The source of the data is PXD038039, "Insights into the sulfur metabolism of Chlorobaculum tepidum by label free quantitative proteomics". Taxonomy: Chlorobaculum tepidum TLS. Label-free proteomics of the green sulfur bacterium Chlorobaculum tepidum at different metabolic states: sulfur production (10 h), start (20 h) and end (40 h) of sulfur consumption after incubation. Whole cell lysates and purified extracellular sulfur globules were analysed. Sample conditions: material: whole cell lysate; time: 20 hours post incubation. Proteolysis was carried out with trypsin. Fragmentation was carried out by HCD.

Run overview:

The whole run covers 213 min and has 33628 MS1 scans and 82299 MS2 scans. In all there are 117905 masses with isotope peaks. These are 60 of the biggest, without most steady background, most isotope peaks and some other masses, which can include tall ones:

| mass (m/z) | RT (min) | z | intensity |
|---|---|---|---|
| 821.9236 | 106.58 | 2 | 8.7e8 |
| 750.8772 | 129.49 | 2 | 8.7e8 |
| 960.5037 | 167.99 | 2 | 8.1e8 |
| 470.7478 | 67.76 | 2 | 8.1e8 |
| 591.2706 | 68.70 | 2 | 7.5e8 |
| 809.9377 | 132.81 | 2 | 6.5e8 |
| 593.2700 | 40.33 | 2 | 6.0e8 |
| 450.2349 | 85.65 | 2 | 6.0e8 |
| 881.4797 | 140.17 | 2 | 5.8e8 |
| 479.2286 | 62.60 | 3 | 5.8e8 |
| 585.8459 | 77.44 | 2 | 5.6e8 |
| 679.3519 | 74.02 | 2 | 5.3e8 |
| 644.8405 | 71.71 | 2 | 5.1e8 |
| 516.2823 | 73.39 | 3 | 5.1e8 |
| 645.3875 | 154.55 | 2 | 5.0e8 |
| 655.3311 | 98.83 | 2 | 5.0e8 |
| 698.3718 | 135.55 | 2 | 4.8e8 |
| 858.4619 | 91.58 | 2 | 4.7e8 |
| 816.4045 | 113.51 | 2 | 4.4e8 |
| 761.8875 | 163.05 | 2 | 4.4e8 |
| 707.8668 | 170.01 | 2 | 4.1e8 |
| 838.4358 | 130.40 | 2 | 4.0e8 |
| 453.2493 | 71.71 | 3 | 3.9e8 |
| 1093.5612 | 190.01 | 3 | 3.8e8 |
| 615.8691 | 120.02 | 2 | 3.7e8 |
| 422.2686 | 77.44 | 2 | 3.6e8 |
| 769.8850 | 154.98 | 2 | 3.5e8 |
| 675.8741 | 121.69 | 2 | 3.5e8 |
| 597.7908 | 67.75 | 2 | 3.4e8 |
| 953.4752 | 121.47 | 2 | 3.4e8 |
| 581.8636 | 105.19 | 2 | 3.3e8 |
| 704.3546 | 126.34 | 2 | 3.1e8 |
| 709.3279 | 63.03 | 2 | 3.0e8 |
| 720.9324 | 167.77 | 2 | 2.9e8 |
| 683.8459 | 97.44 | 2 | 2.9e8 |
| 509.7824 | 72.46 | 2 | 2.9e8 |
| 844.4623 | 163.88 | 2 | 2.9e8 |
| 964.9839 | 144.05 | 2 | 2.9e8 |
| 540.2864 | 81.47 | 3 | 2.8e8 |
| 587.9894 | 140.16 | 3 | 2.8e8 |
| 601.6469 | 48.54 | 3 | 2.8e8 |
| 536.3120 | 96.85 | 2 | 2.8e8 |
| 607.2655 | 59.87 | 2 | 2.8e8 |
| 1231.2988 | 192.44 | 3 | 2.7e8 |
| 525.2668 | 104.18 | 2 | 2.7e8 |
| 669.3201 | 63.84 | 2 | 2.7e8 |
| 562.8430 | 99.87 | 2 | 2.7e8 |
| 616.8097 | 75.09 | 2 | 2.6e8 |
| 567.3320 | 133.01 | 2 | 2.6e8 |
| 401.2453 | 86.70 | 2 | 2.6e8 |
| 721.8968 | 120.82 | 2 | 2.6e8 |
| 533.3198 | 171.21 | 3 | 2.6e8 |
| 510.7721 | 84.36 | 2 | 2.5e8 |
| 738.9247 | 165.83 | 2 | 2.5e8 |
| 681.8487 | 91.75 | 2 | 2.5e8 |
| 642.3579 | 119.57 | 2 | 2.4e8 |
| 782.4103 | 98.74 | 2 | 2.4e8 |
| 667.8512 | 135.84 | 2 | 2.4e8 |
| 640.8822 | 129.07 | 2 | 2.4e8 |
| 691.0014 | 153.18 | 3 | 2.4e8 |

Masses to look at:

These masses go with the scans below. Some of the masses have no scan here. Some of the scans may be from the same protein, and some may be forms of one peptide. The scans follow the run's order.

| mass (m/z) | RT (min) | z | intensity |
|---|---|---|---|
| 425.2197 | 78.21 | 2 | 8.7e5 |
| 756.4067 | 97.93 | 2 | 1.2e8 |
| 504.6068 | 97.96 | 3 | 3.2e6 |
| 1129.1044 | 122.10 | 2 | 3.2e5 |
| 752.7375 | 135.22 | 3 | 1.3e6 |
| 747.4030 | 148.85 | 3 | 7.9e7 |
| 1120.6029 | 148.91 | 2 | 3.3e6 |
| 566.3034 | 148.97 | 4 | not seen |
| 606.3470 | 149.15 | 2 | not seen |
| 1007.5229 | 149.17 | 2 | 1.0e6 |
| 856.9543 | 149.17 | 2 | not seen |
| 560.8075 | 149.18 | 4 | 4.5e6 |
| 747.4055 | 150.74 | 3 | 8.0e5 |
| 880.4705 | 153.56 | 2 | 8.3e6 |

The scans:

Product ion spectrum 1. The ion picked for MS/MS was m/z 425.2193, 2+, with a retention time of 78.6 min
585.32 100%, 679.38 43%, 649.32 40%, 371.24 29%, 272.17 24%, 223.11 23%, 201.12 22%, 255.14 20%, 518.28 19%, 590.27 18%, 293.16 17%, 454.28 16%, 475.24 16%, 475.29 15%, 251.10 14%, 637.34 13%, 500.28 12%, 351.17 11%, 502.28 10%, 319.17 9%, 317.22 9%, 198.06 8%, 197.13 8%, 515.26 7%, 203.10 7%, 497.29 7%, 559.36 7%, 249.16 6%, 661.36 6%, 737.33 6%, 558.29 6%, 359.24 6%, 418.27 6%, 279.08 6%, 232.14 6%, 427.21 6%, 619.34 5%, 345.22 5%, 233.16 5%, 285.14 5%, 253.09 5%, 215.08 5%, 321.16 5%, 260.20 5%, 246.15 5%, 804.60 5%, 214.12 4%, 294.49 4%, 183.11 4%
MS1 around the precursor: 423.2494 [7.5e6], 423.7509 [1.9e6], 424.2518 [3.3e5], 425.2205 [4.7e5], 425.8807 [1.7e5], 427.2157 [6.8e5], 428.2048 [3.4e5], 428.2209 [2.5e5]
Peptide call: SIMM(ox)VPR, 75%; else SIM(ox)MVPR, 25%
Protein: Large ribosomal subunit protein uL5 (rplE, Q8KAI4)
Assignments (best match): 183.11: b2-H2O+, 201.12: b2+, 255.14: y2-NH3+, 272.17: y2+, 371.24: y3+, 454.28: y4-CH4SO+, 518.28: y4+, 585.32: y5-CH4SO+, 649.32: y5+
Probable co-eluting peptide: AVGFGTGLK [z=2] - 260.20: y2+, 317.22: y3+, 418.27: y4+, 475.29: y5+, 679.38: y7+

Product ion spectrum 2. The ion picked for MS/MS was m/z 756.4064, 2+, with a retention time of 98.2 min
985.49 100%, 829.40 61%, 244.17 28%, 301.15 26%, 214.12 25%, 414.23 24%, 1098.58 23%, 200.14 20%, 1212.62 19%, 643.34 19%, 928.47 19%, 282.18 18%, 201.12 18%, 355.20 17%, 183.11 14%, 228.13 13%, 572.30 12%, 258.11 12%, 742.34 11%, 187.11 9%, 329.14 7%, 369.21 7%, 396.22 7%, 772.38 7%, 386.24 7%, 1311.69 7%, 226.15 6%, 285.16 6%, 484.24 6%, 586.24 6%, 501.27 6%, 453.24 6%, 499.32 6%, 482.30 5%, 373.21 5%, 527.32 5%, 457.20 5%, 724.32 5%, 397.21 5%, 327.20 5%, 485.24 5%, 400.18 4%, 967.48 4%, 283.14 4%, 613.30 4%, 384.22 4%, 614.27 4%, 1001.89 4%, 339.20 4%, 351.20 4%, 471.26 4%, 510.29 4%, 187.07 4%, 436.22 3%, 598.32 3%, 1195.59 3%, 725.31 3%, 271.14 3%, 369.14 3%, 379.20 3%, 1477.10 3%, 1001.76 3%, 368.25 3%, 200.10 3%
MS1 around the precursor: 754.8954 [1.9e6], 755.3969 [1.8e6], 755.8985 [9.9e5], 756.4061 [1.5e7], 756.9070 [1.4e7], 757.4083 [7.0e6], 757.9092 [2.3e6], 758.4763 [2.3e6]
Peptide call: ISVNIGVGEAAQEPK, 99%
Protein: Large ribosomal subunit protein uL5 (rplE, Q8KAI4)
Assignments: 183.11: b2-H2O+, 187.07: int(GE), 187.11: int(SV), 200.10: int(AQ), 200.14: int(NI-CO), 201.12: b2+, 214.12: int(VN), 226.15: y2-H2O+, 228.13: int(NI), 244.17: y2+, 258.11: int(QE), 271.14: int(AAQ), 282.18: b3-H2O+, 283.14: int(SVN-H2O), 285.16: int(NIG), 301.15: int(SVN), 327.20: int(VNI), 329.14: int(AQE), 355.20: y3-H2O+, 373.21: y3+, 384.22: int(VNIG), 386.24: a4+, 396.22: b4-H2O+, 397.21: b4-NH3+, 400.18: int(EAAQ), 414.23: b4+, 484.24: y4-NH3+, 499.32: a5+, 501.27: y4+, 510.29: b5-NH3+, 527.32: b5+, 572.30: y5+, 643.34: y6+, 772.38: y7+, 829.40: y8+, 928.47: y9+, 967.48: y10-H2O+, 985.49: y10+, 1098.58: y11+, 1195.59: y12-NH3+, 1212.62: y12+, 1311.69: y13+

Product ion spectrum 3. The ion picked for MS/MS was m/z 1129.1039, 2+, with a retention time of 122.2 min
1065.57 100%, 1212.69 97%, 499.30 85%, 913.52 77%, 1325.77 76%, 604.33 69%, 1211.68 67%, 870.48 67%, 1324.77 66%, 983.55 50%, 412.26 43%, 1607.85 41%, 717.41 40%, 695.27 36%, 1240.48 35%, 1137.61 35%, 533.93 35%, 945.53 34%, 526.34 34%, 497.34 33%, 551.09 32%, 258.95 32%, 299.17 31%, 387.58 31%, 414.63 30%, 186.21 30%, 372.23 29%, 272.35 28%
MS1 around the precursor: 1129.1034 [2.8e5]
Peptide call: LLETAM(ox)QELGQITGQKPQVR picked at isotope +1, 60%
Protein: Large ribosomal subunit protein uL5 (rplE, Q8KAI4), if the peptide is right
Assignments: 299.17: int(LGQ), 412.26: int(LGQI), 499.30: y4+, 913.52: y8+, 1211.68: y11+, 1212.69: y11+ M+1, 1324.77: y12+, 1325.77: y12+ M+1

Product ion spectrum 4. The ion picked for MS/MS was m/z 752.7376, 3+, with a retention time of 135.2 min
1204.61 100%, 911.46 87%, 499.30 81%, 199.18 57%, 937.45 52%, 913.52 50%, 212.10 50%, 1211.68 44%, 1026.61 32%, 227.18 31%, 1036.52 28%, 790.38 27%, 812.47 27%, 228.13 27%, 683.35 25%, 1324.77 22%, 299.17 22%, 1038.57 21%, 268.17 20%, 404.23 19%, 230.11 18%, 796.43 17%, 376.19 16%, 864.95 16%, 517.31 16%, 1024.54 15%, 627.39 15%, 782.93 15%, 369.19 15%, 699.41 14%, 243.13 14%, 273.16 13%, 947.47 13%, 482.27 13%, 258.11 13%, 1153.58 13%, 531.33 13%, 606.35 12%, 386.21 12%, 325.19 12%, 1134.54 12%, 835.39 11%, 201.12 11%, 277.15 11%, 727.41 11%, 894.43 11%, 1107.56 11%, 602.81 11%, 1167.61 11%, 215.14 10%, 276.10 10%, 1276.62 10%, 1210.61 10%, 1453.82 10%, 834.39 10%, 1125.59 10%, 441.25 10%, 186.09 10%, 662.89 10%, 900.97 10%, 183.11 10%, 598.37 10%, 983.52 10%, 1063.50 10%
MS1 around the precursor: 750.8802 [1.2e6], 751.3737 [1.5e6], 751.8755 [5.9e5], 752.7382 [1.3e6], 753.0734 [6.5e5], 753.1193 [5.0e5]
Peptide call: LLETAM(ox)QELGQITGQKPQVR, 99%
Protein: Large ribosomal subunit protein uL5 (rplE, Q8KAI4)
Assignments: 199.18: a2+, 227.18: b2+, 299.17: int(LGQ), 325.19: int(PQV), 482.27: y4-NH3+, 499.30: y4+, 606.35: y11++, 627.39: y5+, 662.89: y12++, 727.41: y13++, 782.93: y14-NH3++, 812.47: y7+, 864.95: y15++, 913.52: y8+, 1026.61: y9+, 1211.68: y11+, 1324.77: y12+, 1453.82: y13+
Probable co-eluting peptide: ATGAPAVFWLDSNR [z=2] - 230.11: b3+, 376.19: y3+, 790.38: y6+, 937.45: y7+, 1036.52: y8+, 1107.56: y9+, 1204.61: y10+

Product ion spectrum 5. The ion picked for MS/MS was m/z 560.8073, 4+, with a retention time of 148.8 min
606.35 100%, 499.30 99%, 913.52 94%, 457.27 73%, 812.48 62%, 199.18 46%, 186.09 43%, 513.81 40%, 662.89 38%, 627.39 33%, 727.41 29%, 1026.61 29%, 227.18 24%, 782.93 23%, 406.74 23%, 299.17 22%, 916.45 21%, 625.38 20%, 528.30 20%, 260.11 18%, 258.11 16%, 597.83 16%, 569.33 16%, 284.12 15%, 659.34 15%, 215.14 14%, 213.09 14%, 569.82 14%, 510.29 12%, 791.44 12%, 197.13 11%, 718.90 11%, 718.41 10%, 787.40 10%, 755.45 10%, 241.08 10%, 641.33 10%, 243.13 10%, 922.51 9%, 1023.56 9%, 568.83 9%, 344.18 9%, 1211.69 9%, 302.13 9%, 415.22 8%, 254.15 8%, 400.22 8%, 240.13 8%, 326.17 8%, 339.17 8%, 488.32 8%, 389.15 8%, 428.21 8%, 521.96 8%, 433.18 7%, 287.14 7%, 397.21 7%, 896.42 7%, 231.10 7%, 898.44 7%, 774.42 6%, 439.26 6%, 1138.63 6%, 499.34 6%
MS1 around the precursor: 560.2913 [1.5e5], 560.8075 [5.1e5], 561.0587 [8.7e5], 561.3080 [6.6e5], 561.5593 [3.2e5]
Relative to scan 4, the neutral mass is about 15.99 Da lighter. Shared peaks include that scan's y5+, y7+, y8+, y9+, y11+, y11++, y12++ and y13++.
Peptide call: LLETAMQELGQITGQKPQVR, 99%
Protein: Large ribosomal subunit protein uL5 (rplE, Q8KAI4)
Assignments: 186.09: int(GQ), 197.13: int(IT-H2O), 199.18: a2+, 213.09: int(ET-H2O), 215.14: int(IT), 227.18: b2+, 231.10: int(ET), 243.13: int(LE), 258.11: int(QE), 260.11: int(MQ), 284.12: int(ETA-H2O), 287.14: int(TGQ), 299.17: int(LGQ), 302.13: int(ETA), 326.17: int(LET-H2O), 344.18: int(LET), 389.15: int(MQE), 400.22: int(GQIT), 406.74: y7++, 415.22: int(LETA), 428.21: int(QELG), 433.18: int(ETAM), 439.26: b4-H2O+, 457.27: b4+, 499.30: y4+, 510.29: b5-H2O+, 513.81: y9++, 528.30: b5+, 568.83: y10-H2O++, 569.33: y10-NH3++, 597.83: y11-NH3++, 606.35: y11++, 627.39: y5+, 641.33: b6-H2O+, 659.34: b6+, 662.89: y12++, 718.41: y13-H2O++, 718.90: y13-NH3++, 727.41: y13++, 755.45: y6+, 782.93: y14-NH3++, 787.40: b7+, 791.44: y14++, 812.48: y7+, 898.44: b8-H2O+, 913.52: y8+, 916.45: b8+, 1026.61: y9+, 1211.69: y11+

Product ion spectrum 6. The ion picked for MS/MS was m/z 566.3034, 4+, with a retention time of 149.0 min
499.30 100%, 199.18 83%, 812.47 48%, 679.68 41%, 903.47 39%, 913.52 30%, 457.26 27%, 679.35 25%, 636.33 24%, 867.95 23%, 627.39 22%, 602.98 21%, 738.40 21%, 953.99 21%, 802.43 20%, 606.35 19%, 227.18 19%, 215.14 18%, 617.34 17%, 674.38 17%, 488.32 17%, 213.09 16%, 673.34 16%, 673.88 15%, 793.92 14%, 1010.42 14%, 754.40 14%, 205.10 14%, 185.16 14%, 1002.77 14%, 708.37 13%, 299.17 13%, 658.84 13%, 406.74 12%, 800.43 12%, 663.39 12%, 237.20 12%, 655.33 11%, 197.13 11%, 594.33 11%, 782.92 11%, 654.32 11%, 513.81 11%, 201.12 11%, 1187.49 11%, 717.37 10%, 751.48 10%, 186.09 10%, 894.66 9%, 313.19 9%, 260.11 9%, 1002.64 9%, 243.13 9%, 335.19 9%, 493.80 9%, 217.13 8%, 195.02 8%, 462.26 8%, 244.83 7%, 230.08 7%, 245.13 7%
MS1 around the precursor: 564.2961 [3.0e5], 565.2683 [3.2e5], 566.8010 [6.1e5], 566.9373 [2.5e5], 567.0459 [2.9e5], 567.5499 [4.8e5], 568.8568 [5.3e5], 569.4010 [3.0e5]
Relative to scan 5, this peptide measures about 21.98 Da heavier. Shared peaks include that scan's b4+, y4+, y5+, y7+, y7++, y8+, y9++ and y11++. Shifted by that mass, divided by the ion's charge: scan 5's y13++ to 738.40, y14++ to 802.43.
Peptide call: LLETAMQELGQITGQKPQVR and a sodium ion in place of a proton (+21.982 Da), position not fixed by the fragments, 90%
Protein: Large ribosomal subunit protein uL5 (rplE, Q8KAI4)
Assignments: 186.09: int(GQ), 197.13: int(IT-H2O), 199.18: a2+, 215.14: int(IT), 227.18: b2+, 243.13: int(LE), 260.11: int(MQ), 299.17: int(LGQ), 406.74: y7++, 457.26: b4+, 499.30: y4+, 513.81: y9++, 606.35: y11++, 627.39: y5+, 636.33: y17+++, 679.35: y18+++, 679.68: y18+++ M+1, 738.40: y13++, 793.92: y14-NH3++, 802.43: y14++, 812.47: y7+, 867.95: y15++, 903.47: y16++, 913.52: y8+, 953.99: y17++

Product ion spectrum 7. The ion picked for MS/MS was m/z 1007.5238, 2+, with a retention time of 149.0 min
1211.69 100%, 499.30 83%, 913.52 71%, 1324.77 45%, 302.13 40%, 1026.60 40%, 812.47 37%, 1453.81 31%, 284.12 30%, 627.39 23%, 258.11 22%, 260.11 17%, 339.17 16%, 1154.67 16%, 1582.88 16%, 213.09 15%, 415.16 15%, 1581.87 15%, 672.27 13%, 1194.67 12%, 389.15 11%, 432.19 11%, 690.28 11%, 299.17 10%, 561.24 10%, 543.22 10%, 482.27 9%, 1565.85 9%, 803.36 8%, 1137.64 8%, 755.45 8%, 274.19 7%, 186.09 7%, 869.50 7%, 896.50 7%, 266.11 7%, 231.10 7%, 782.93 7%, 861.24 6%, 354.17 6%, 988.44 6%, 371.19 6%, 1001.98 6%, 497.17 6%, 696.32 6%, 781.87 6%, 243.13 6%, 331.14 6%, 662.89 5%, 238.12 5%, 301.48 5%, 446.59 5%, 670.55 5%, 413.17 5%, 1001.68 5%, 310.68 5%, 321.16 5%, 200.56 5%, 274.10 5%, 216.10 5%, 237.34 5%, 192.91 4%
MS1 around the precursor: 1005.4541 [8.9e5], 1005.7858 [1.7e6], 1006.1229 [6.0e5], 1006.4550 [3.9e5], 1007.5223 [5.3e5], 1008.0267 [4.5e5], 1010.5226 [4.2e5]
Relative to scan 5, the neutral mass is about 226.17 Da lighter. The two peak together, so the shorter may have broken off the longer in the ion source. The peaks in common include scan 5's y4+, y5+, y6+, y7+, y8+, y9+, y11+ and y12++. Moved by the same mass: scan 5's b4+ to 231.10 (b2+ here), b5+ to 302.13 (b3+ here), b7+ to 561.24 (b5+ here), b8+ to 690.28 (b6+ here).
Peptide call: ETAMQELGQITGQKPQVR, 99%
Protein: Large ribosomal subunit protein uL5 (rplE, Q8KAI4)
Assignments: 186.09: int(GQ), 213.09: b2-H2O+, 231.10: b2+, 243.13: int(EL), 258.11: int(QE), 260.11: int(MQ), 274.19: y2+, 284.12: b3-H2O+, 299.17: int(LGQ), 302.13: b3+, 331.14: int(AMQ), 371.19: int(QEL), 389.15: int(MQE), 415.16: b4-H2O+, 432.19: int(TAMQ), 482.27: y4-NH3+, 499.30: y4+, 543.22: b5-H2O+, 561.24: b5+, 627.39: y5+, 662.89: y12++, 672.27: b6-H2O+, 690.28: b6+, 755.45: y6+, 782.93: y14-NH3++, 803.36: b7+, 812.47: y7+, 896.50: y8-NH3+, 913.52: y8+, 988.44: b9+, 1026.60: y9+, 1137.64: y10-NH3+, 1154.67: y10+, 1194.67: y11-NH3+, 1211.69: y11+, 1324.77: y12+, 1453.81: y13+, 1581.87: y14+, 1582.88: y14+ M+1

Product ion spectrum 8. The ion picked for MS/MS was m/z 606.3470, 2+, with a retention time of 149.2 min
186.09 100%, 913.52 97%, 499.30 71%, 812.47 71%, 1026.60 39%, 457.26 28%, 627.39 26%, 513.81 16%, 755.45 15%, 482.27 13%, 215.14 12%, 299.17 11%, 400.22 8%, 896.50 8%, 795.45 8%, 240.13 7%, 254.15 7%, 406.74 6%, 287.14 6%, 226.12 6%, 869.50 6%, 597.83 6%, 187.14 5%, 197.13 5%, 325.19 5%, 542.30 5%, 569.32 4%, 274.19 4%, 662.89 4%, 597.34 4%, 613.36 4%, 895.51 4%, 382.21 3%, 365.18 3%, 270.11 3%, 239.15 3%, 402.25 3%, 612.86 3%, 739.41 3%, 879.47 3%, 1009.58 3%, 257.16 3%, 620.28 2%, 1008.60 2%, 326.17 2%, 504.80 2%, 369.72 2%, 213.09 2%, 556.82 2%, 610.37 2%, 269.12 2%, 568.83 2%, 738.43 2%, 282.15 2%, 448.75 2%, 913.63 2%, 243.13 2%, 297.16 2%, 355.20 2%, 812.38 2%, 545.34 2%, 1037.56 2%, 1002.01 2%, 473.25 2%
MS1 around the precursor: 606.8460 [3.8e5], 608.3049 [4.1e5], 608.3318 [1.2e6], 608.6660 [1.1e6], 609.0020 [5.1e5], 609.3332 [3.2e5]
Relative to scan 7, the neutral mass is about 802.35 Da lighter. Recurring here: that scan's y2+, y4+, y5+, y6+, y7+, y8+ and y9+. Shifted by that mass: scan 7's b9+ to 186.09 (b2+ here).
Peptide call: GQITGQKPQVR, 99%
Protein: Large ribosomal subunit protein uL5 (rplE, Q8KAI4)
Assignments: 186.09: b2+, 187.14: int(IT-CO), 197.13: int(IT-H2O), 215.14: int(IT), 226.12: int(PQ), 257.16: y2-NH3+, 269.12: int(TGQ-H2O), 274.19: y2+, 282.15: b3-NH3+, 287.14: int(TGQ), 299.17: b3+, 325.19: int(PQV), 369.72: y6-NH3++, 382.21: b4-H2O+, 400.22: b4+, 402.25: y3+, 406.74: y7++, 448.75: y8-NH3++, 457.26: y8++, 482.27: y4-NH3+, 499.30: y4+, 504.80: y9-H2O++, 513.81: y9++, 568.83: y10-H2O++, 569.32: y10-NH3++, 597.34: p-H2O++, 597.83: p-NH3++, 610.37: y5-NH3+, 627.39: y5+, 738.43: y6-NH3+, 755.45: y6+, 795.45: y7-NH3+, 812.47: y7+, 895.51: y8-H2O+, 896.50: y8-NH3+, 913.52: y8+, 1008.60: y9-H2O+, 1009.58: y9-NH3+, 1026.60: y9+

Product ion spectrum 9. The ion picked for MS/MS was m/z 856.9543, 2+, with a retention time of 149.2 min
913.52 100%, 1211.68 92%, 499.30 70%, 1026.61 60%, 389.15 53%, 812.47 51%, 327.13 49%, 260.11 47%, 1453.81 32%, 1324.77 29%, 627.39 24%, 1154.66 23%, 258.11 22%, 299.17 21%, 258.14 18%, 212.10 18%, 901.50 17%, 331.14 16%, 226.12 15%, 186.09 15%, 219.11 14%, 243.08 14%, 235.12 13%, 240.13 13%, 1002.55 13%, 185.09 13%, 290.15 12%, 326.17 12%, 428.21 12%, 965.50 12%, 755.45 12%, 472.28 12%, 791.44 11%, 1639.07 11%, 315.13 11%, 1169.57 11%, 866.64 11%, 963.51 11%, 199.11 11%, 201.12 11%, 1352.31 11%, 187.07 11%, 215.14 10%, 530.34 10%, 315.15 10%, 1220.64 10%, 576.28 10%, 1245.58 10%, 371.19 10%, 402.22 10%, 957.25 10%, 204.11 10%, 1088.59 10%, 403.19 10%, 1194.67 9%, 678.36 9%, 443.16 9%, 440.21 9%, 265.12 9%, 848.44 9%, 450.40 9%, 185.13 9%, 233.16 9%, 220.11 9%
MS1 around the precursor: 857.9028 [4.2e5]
Compared with scan 7, this peptide measures about 301.14 Da lighter. Shared peaks include scan 7's y6+, y7+, y8+, y9+, y10+, y11+, y12+ and y13+.
Peptide call: MQELGQITGQKPQVR, 90%
Protein: Large ribosomal subunit protein uL5 (rplE, Q8KAI4)
Assignments: 186.09: int(GQ), 215.14: int(IT), 226.12: int(PQ), 243.08: b2-NH3+, 258.11: int(QE), 260.11: b2+, 299.17: int(LGQ), 371.19: int(QEL), 389.15: b3+, 428.21: int(QELG), 499.30: y4+, 627.39: y5+, 755.45: y6+, 791.44: y14++, 812.47: y7+, 848.44: p-NH3++, 913.52: y8+, 1026.61: y9+, 1154.66: y10+, 1194.67: y11-NH3+, 1211.68: y11+, 1324.77: y12+, 1453.81: y13+

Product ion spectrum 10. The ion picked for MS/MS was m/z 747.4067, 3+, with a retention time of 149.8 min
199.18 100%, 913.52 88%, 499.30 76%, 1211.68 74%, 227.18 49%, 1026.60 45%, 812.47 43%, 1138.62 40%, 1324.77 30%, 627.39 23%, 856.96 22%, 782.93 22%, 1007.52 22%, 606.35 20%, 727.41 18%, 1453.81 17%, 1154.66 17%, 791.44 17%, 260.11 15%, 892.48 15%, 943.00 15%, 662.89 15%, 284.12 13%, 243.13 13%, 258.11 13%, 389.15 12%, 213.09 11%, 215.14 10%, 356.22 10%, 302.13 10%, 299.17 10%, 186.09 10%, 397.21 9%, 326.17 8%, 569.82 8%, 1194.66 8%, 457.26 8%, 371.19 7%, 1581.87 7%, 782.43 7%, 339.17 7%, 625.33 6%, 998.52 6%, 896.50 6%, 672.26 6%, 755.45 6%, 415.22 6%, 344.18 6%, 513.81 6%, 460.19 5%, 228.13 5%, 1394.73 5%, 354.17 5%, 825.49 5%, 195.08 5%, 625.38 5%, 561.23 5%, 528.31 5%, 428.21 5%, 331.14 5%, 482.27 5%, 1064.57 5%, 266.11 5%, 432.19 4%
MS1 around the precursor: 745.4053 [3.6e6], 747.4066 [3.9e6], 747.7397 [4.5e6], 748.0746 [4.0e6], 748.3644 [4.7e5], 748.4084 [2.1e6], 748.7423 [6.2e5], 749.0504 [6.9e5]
Same neutral mass as scan 5, in a different charge state. Shared peaks include scan 5's y8+, y9+, y9++, y11+, y11++, y12++, y13++ and y14++.
Peptide call: LLETAMQELGQITGQKPQVR, 99%
Protein: Large ribosomal subunit protein uL5 (rplE, Q8KAI4)
Assignments: 186.09: int(GQ), 199.18: a2+, 215.14: int(IT), 227.18: b2+, 228.13: int(QV), 243.13: int(LE), 258.11: int(QE), 260.11: int(MQ), 284.12: int(ETA-H2O), 299.17: int(LGQ), 302.13: int(ETA), 326.17: int(LET-H2O), 331.14: int(AMQ), 344.18: int(LET), 356.22: b3+, 371.19: int(QEL), 389.15: int(MQE), 415.22: int(LETA), 428.21: int(QELG), 432.19: int(TAMQ), 457.26: b4+, 460.19: int(AMQE), 482.27: y4-NH3+, 499.30: y4+, 513.81: y9++, 528.31: b5+, 606.35: y11++, 627.39: y5+, 662.89: y12++, 727.41: y13++, 755.45: y6+, 782.43: y14-H2O++, 782.93: y14-NH3++, 791.44: y14++, 812.47: y7+, 856.96: y15++, 892.48: y16++, 896.50: y8-NH3+, 913.52: y8+, 943.00: y17++, 998.52: y18-H2O++, 1007.52: y18++, 1026.60: y9+, 1154.66: y10+, 1194.66: y11-NH3+, 1211.68: y11+, 1324.77: y12+, 1453.81: y13+, 1581.87: y14+

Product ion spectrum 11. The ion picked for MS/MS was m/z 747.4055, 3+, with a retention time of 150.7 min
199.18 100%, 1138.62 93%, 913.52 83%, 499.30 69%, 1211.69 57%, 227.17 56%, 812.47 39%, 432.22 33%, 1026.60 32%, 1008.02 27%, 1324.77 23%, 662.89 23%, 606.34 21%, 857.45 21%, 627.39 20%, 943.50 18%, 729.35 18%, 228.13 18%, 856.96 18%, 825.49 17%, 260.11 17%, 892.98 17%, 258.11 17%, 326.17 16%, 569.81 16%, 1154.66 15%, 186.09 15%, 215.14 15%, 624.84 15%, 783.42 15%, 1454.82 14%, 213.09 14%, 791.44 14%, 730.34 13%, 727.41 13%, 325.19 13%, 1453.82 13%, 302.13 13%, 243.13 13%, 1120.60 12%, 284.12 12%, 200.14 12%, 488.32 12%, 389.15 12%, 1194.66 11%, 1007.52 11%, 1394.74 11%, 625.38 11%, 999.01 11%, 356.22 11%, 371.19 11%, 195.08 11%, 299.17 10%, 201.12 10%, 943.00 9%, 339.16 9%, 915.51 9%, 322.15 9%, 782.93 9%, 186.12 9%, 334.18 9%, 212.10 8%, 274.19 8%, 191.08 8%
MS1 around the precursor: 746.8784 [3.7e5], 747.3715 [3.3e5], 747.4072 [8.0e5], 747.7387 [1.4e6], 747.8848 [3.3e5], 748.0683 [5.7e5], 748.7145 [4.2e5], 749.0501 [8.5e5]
Same precursor as scan 10. The peaks in common include scan 10's y12+, y12++, y13+, y13++, y14++, y15++, y17++ and y18++.
Peptide call: LLETAMQELGQITGQKPQVR, 99%
Protein: Large ribosomal subunit protein uL5 (rplE, Q8KAI4)
Assignments: 186.09: int(GQ), 199.18: a2+, 200.14: int(QV-CO), 215.14: int(IT), 227.17: b2+, 228.13: int(QV), 243.13: int(LE), 258.11: int(QE), 260.11: int(MQ), 274.19: y2+, 284.12: int(ETA-H2O), 299.17: int(LGQ), 302.13: int(ETA), 325.19: int(PQV), 356.22: b3+, 371.19: int(QEL), 389.15: int(MQE), 499.30: y4+, 606.34: y11++, 627.39: y5+, 662.89: y12++, 727.41: y13++, 782.93: y14-NH3++, 783.42: y14-NH3++ M+1, 791.44: y14++, 812.47: y7+, 856.96: y15++, 857.45: y15++ M+1, 913.52: y8+, 943.00: y17++, 943.50: y17++ M+1, 999.01: y18-NH3++, 1007.52: y18++, 1026.60: y9+, 1120.60: p++, 1154.66: y10+, 1194.66: y11-NH3+, 1211.69: y11+, 1324.77: y12+, 1453.82: y13+, 1454.82: y13+ M+1

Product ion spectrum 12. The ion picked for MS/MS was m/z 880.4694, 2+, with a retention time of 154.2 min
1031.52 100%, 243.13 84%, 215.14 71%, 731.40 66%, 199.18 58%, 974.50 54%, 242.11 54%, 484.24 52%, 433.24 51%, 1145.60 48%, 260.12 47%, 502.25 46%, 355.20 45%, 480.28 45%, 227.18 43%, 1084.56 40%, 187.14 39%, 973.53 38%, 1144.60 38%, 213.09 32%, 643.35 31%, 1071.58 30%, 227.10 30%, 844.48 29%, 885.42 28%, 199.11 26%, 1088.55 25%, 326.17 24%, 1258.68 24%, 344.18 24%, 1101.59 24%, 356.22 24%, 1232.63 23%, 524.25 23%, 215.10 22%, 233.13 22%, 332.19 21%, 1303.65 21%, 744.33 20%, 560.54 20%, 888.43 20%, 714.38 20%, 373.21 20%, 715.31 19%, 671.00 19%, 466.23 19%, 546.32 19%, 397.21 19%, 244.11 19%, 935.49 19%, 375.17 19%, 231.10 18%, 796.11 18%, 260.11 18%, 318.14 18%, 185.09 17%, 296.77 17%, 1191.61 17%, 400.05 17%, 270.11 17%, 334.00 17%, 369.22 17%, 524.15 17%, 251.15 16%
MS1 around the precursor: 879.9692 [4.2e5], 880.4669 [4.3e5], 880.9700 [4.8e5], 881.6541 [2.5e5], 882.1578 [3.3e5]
Relative to scan 11, this peptide measures about 480.27 Da lighter. The peaks in common include scan 11's b2+ and b3+. Moved by the same mass: scan 11's y8+ to 433.24 (y4+ here), y9+ to 546.32 (y5+ here), y11+ to 731.40 (y7+ here), y12+ to 844.48 (y8+ here), y13+ to 973.53 (y9+ here).
Peptide call: LLETAMQELGQITGQK, 99%
Protein: Large ribosomal subunit protein uL5 (rplE, Q8KAI4)
Assignments: 199.18: a2+, 227.18: b2+, 326.17: int(LET-H2O), 332.19: y3+, 344.18: int(LET), 356.22: b3+, 433.24: y4+, 546.32: y5+, 714.38: y7-NH3+, 731.40: y7+, 844.48: y8+, 973.53: y9+, 1084.56: y10-NH3+, 1101.59: y10+, 1232.63: y11+, 1303.65: y12+

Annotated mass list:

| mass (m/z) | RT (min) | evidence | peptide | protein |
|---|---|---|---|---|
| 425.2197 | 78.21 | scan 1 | SIMM(ox)VPR (site uncertain) | rplE |
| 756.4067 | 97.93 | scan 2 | ISVNIGVGEAAQEPK | rplE |
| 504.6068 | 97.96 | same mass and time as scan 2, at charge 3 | ISVNIGVGEAAQEPK | rplE |
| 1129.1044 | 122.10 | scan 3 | LLETAM(ox)QELGQITGQKPQVR picked at isotope +1 (uncertain) | rplE, if the peptide is right |
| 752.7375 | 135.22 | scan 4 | LLETAM(ox)QELGQITGQKPQVR | rplE |
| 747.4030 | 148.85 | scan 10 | LLETAMQELGQITGQKPQVR | rplE |
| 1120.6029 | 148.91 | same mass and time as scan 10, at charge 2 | LLETAMQELGQITGQKPQVR | rplE |
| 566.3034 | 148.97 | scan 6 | LLETAMQELGQITGQKPQVR with a sodium ion in place of a proton (+21.982 Da) (unlocalised) | rplE |
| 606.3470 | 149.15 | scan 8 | GQITGQKPQVR | rplE |
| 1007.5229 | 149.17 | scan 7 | ETAMQELGQITGQKPQVR | rplE |
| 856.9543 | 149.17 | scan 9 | MQELGQITGQKPQVR | rplE |
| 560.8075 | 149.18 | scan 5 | LLETAMQELGQITGQKPQVR | rplE |
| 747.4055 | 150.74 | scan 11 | LLETAMQELGQITGQKPQVR | rplE |
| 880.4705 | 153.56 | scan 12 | LLETAMQELGQITGQK | rplE |

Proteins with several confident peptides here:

- Scans 1, 2, 4, 5, 6, 7, 8, 9, 10, 11 and 12: 7 peptides of Large ribosomal subunit protein uL5 (rplE, Q8KAI4). These scans cover residues 25-31 and 35-69 of its 183 residues. Scan 3 may belong here too.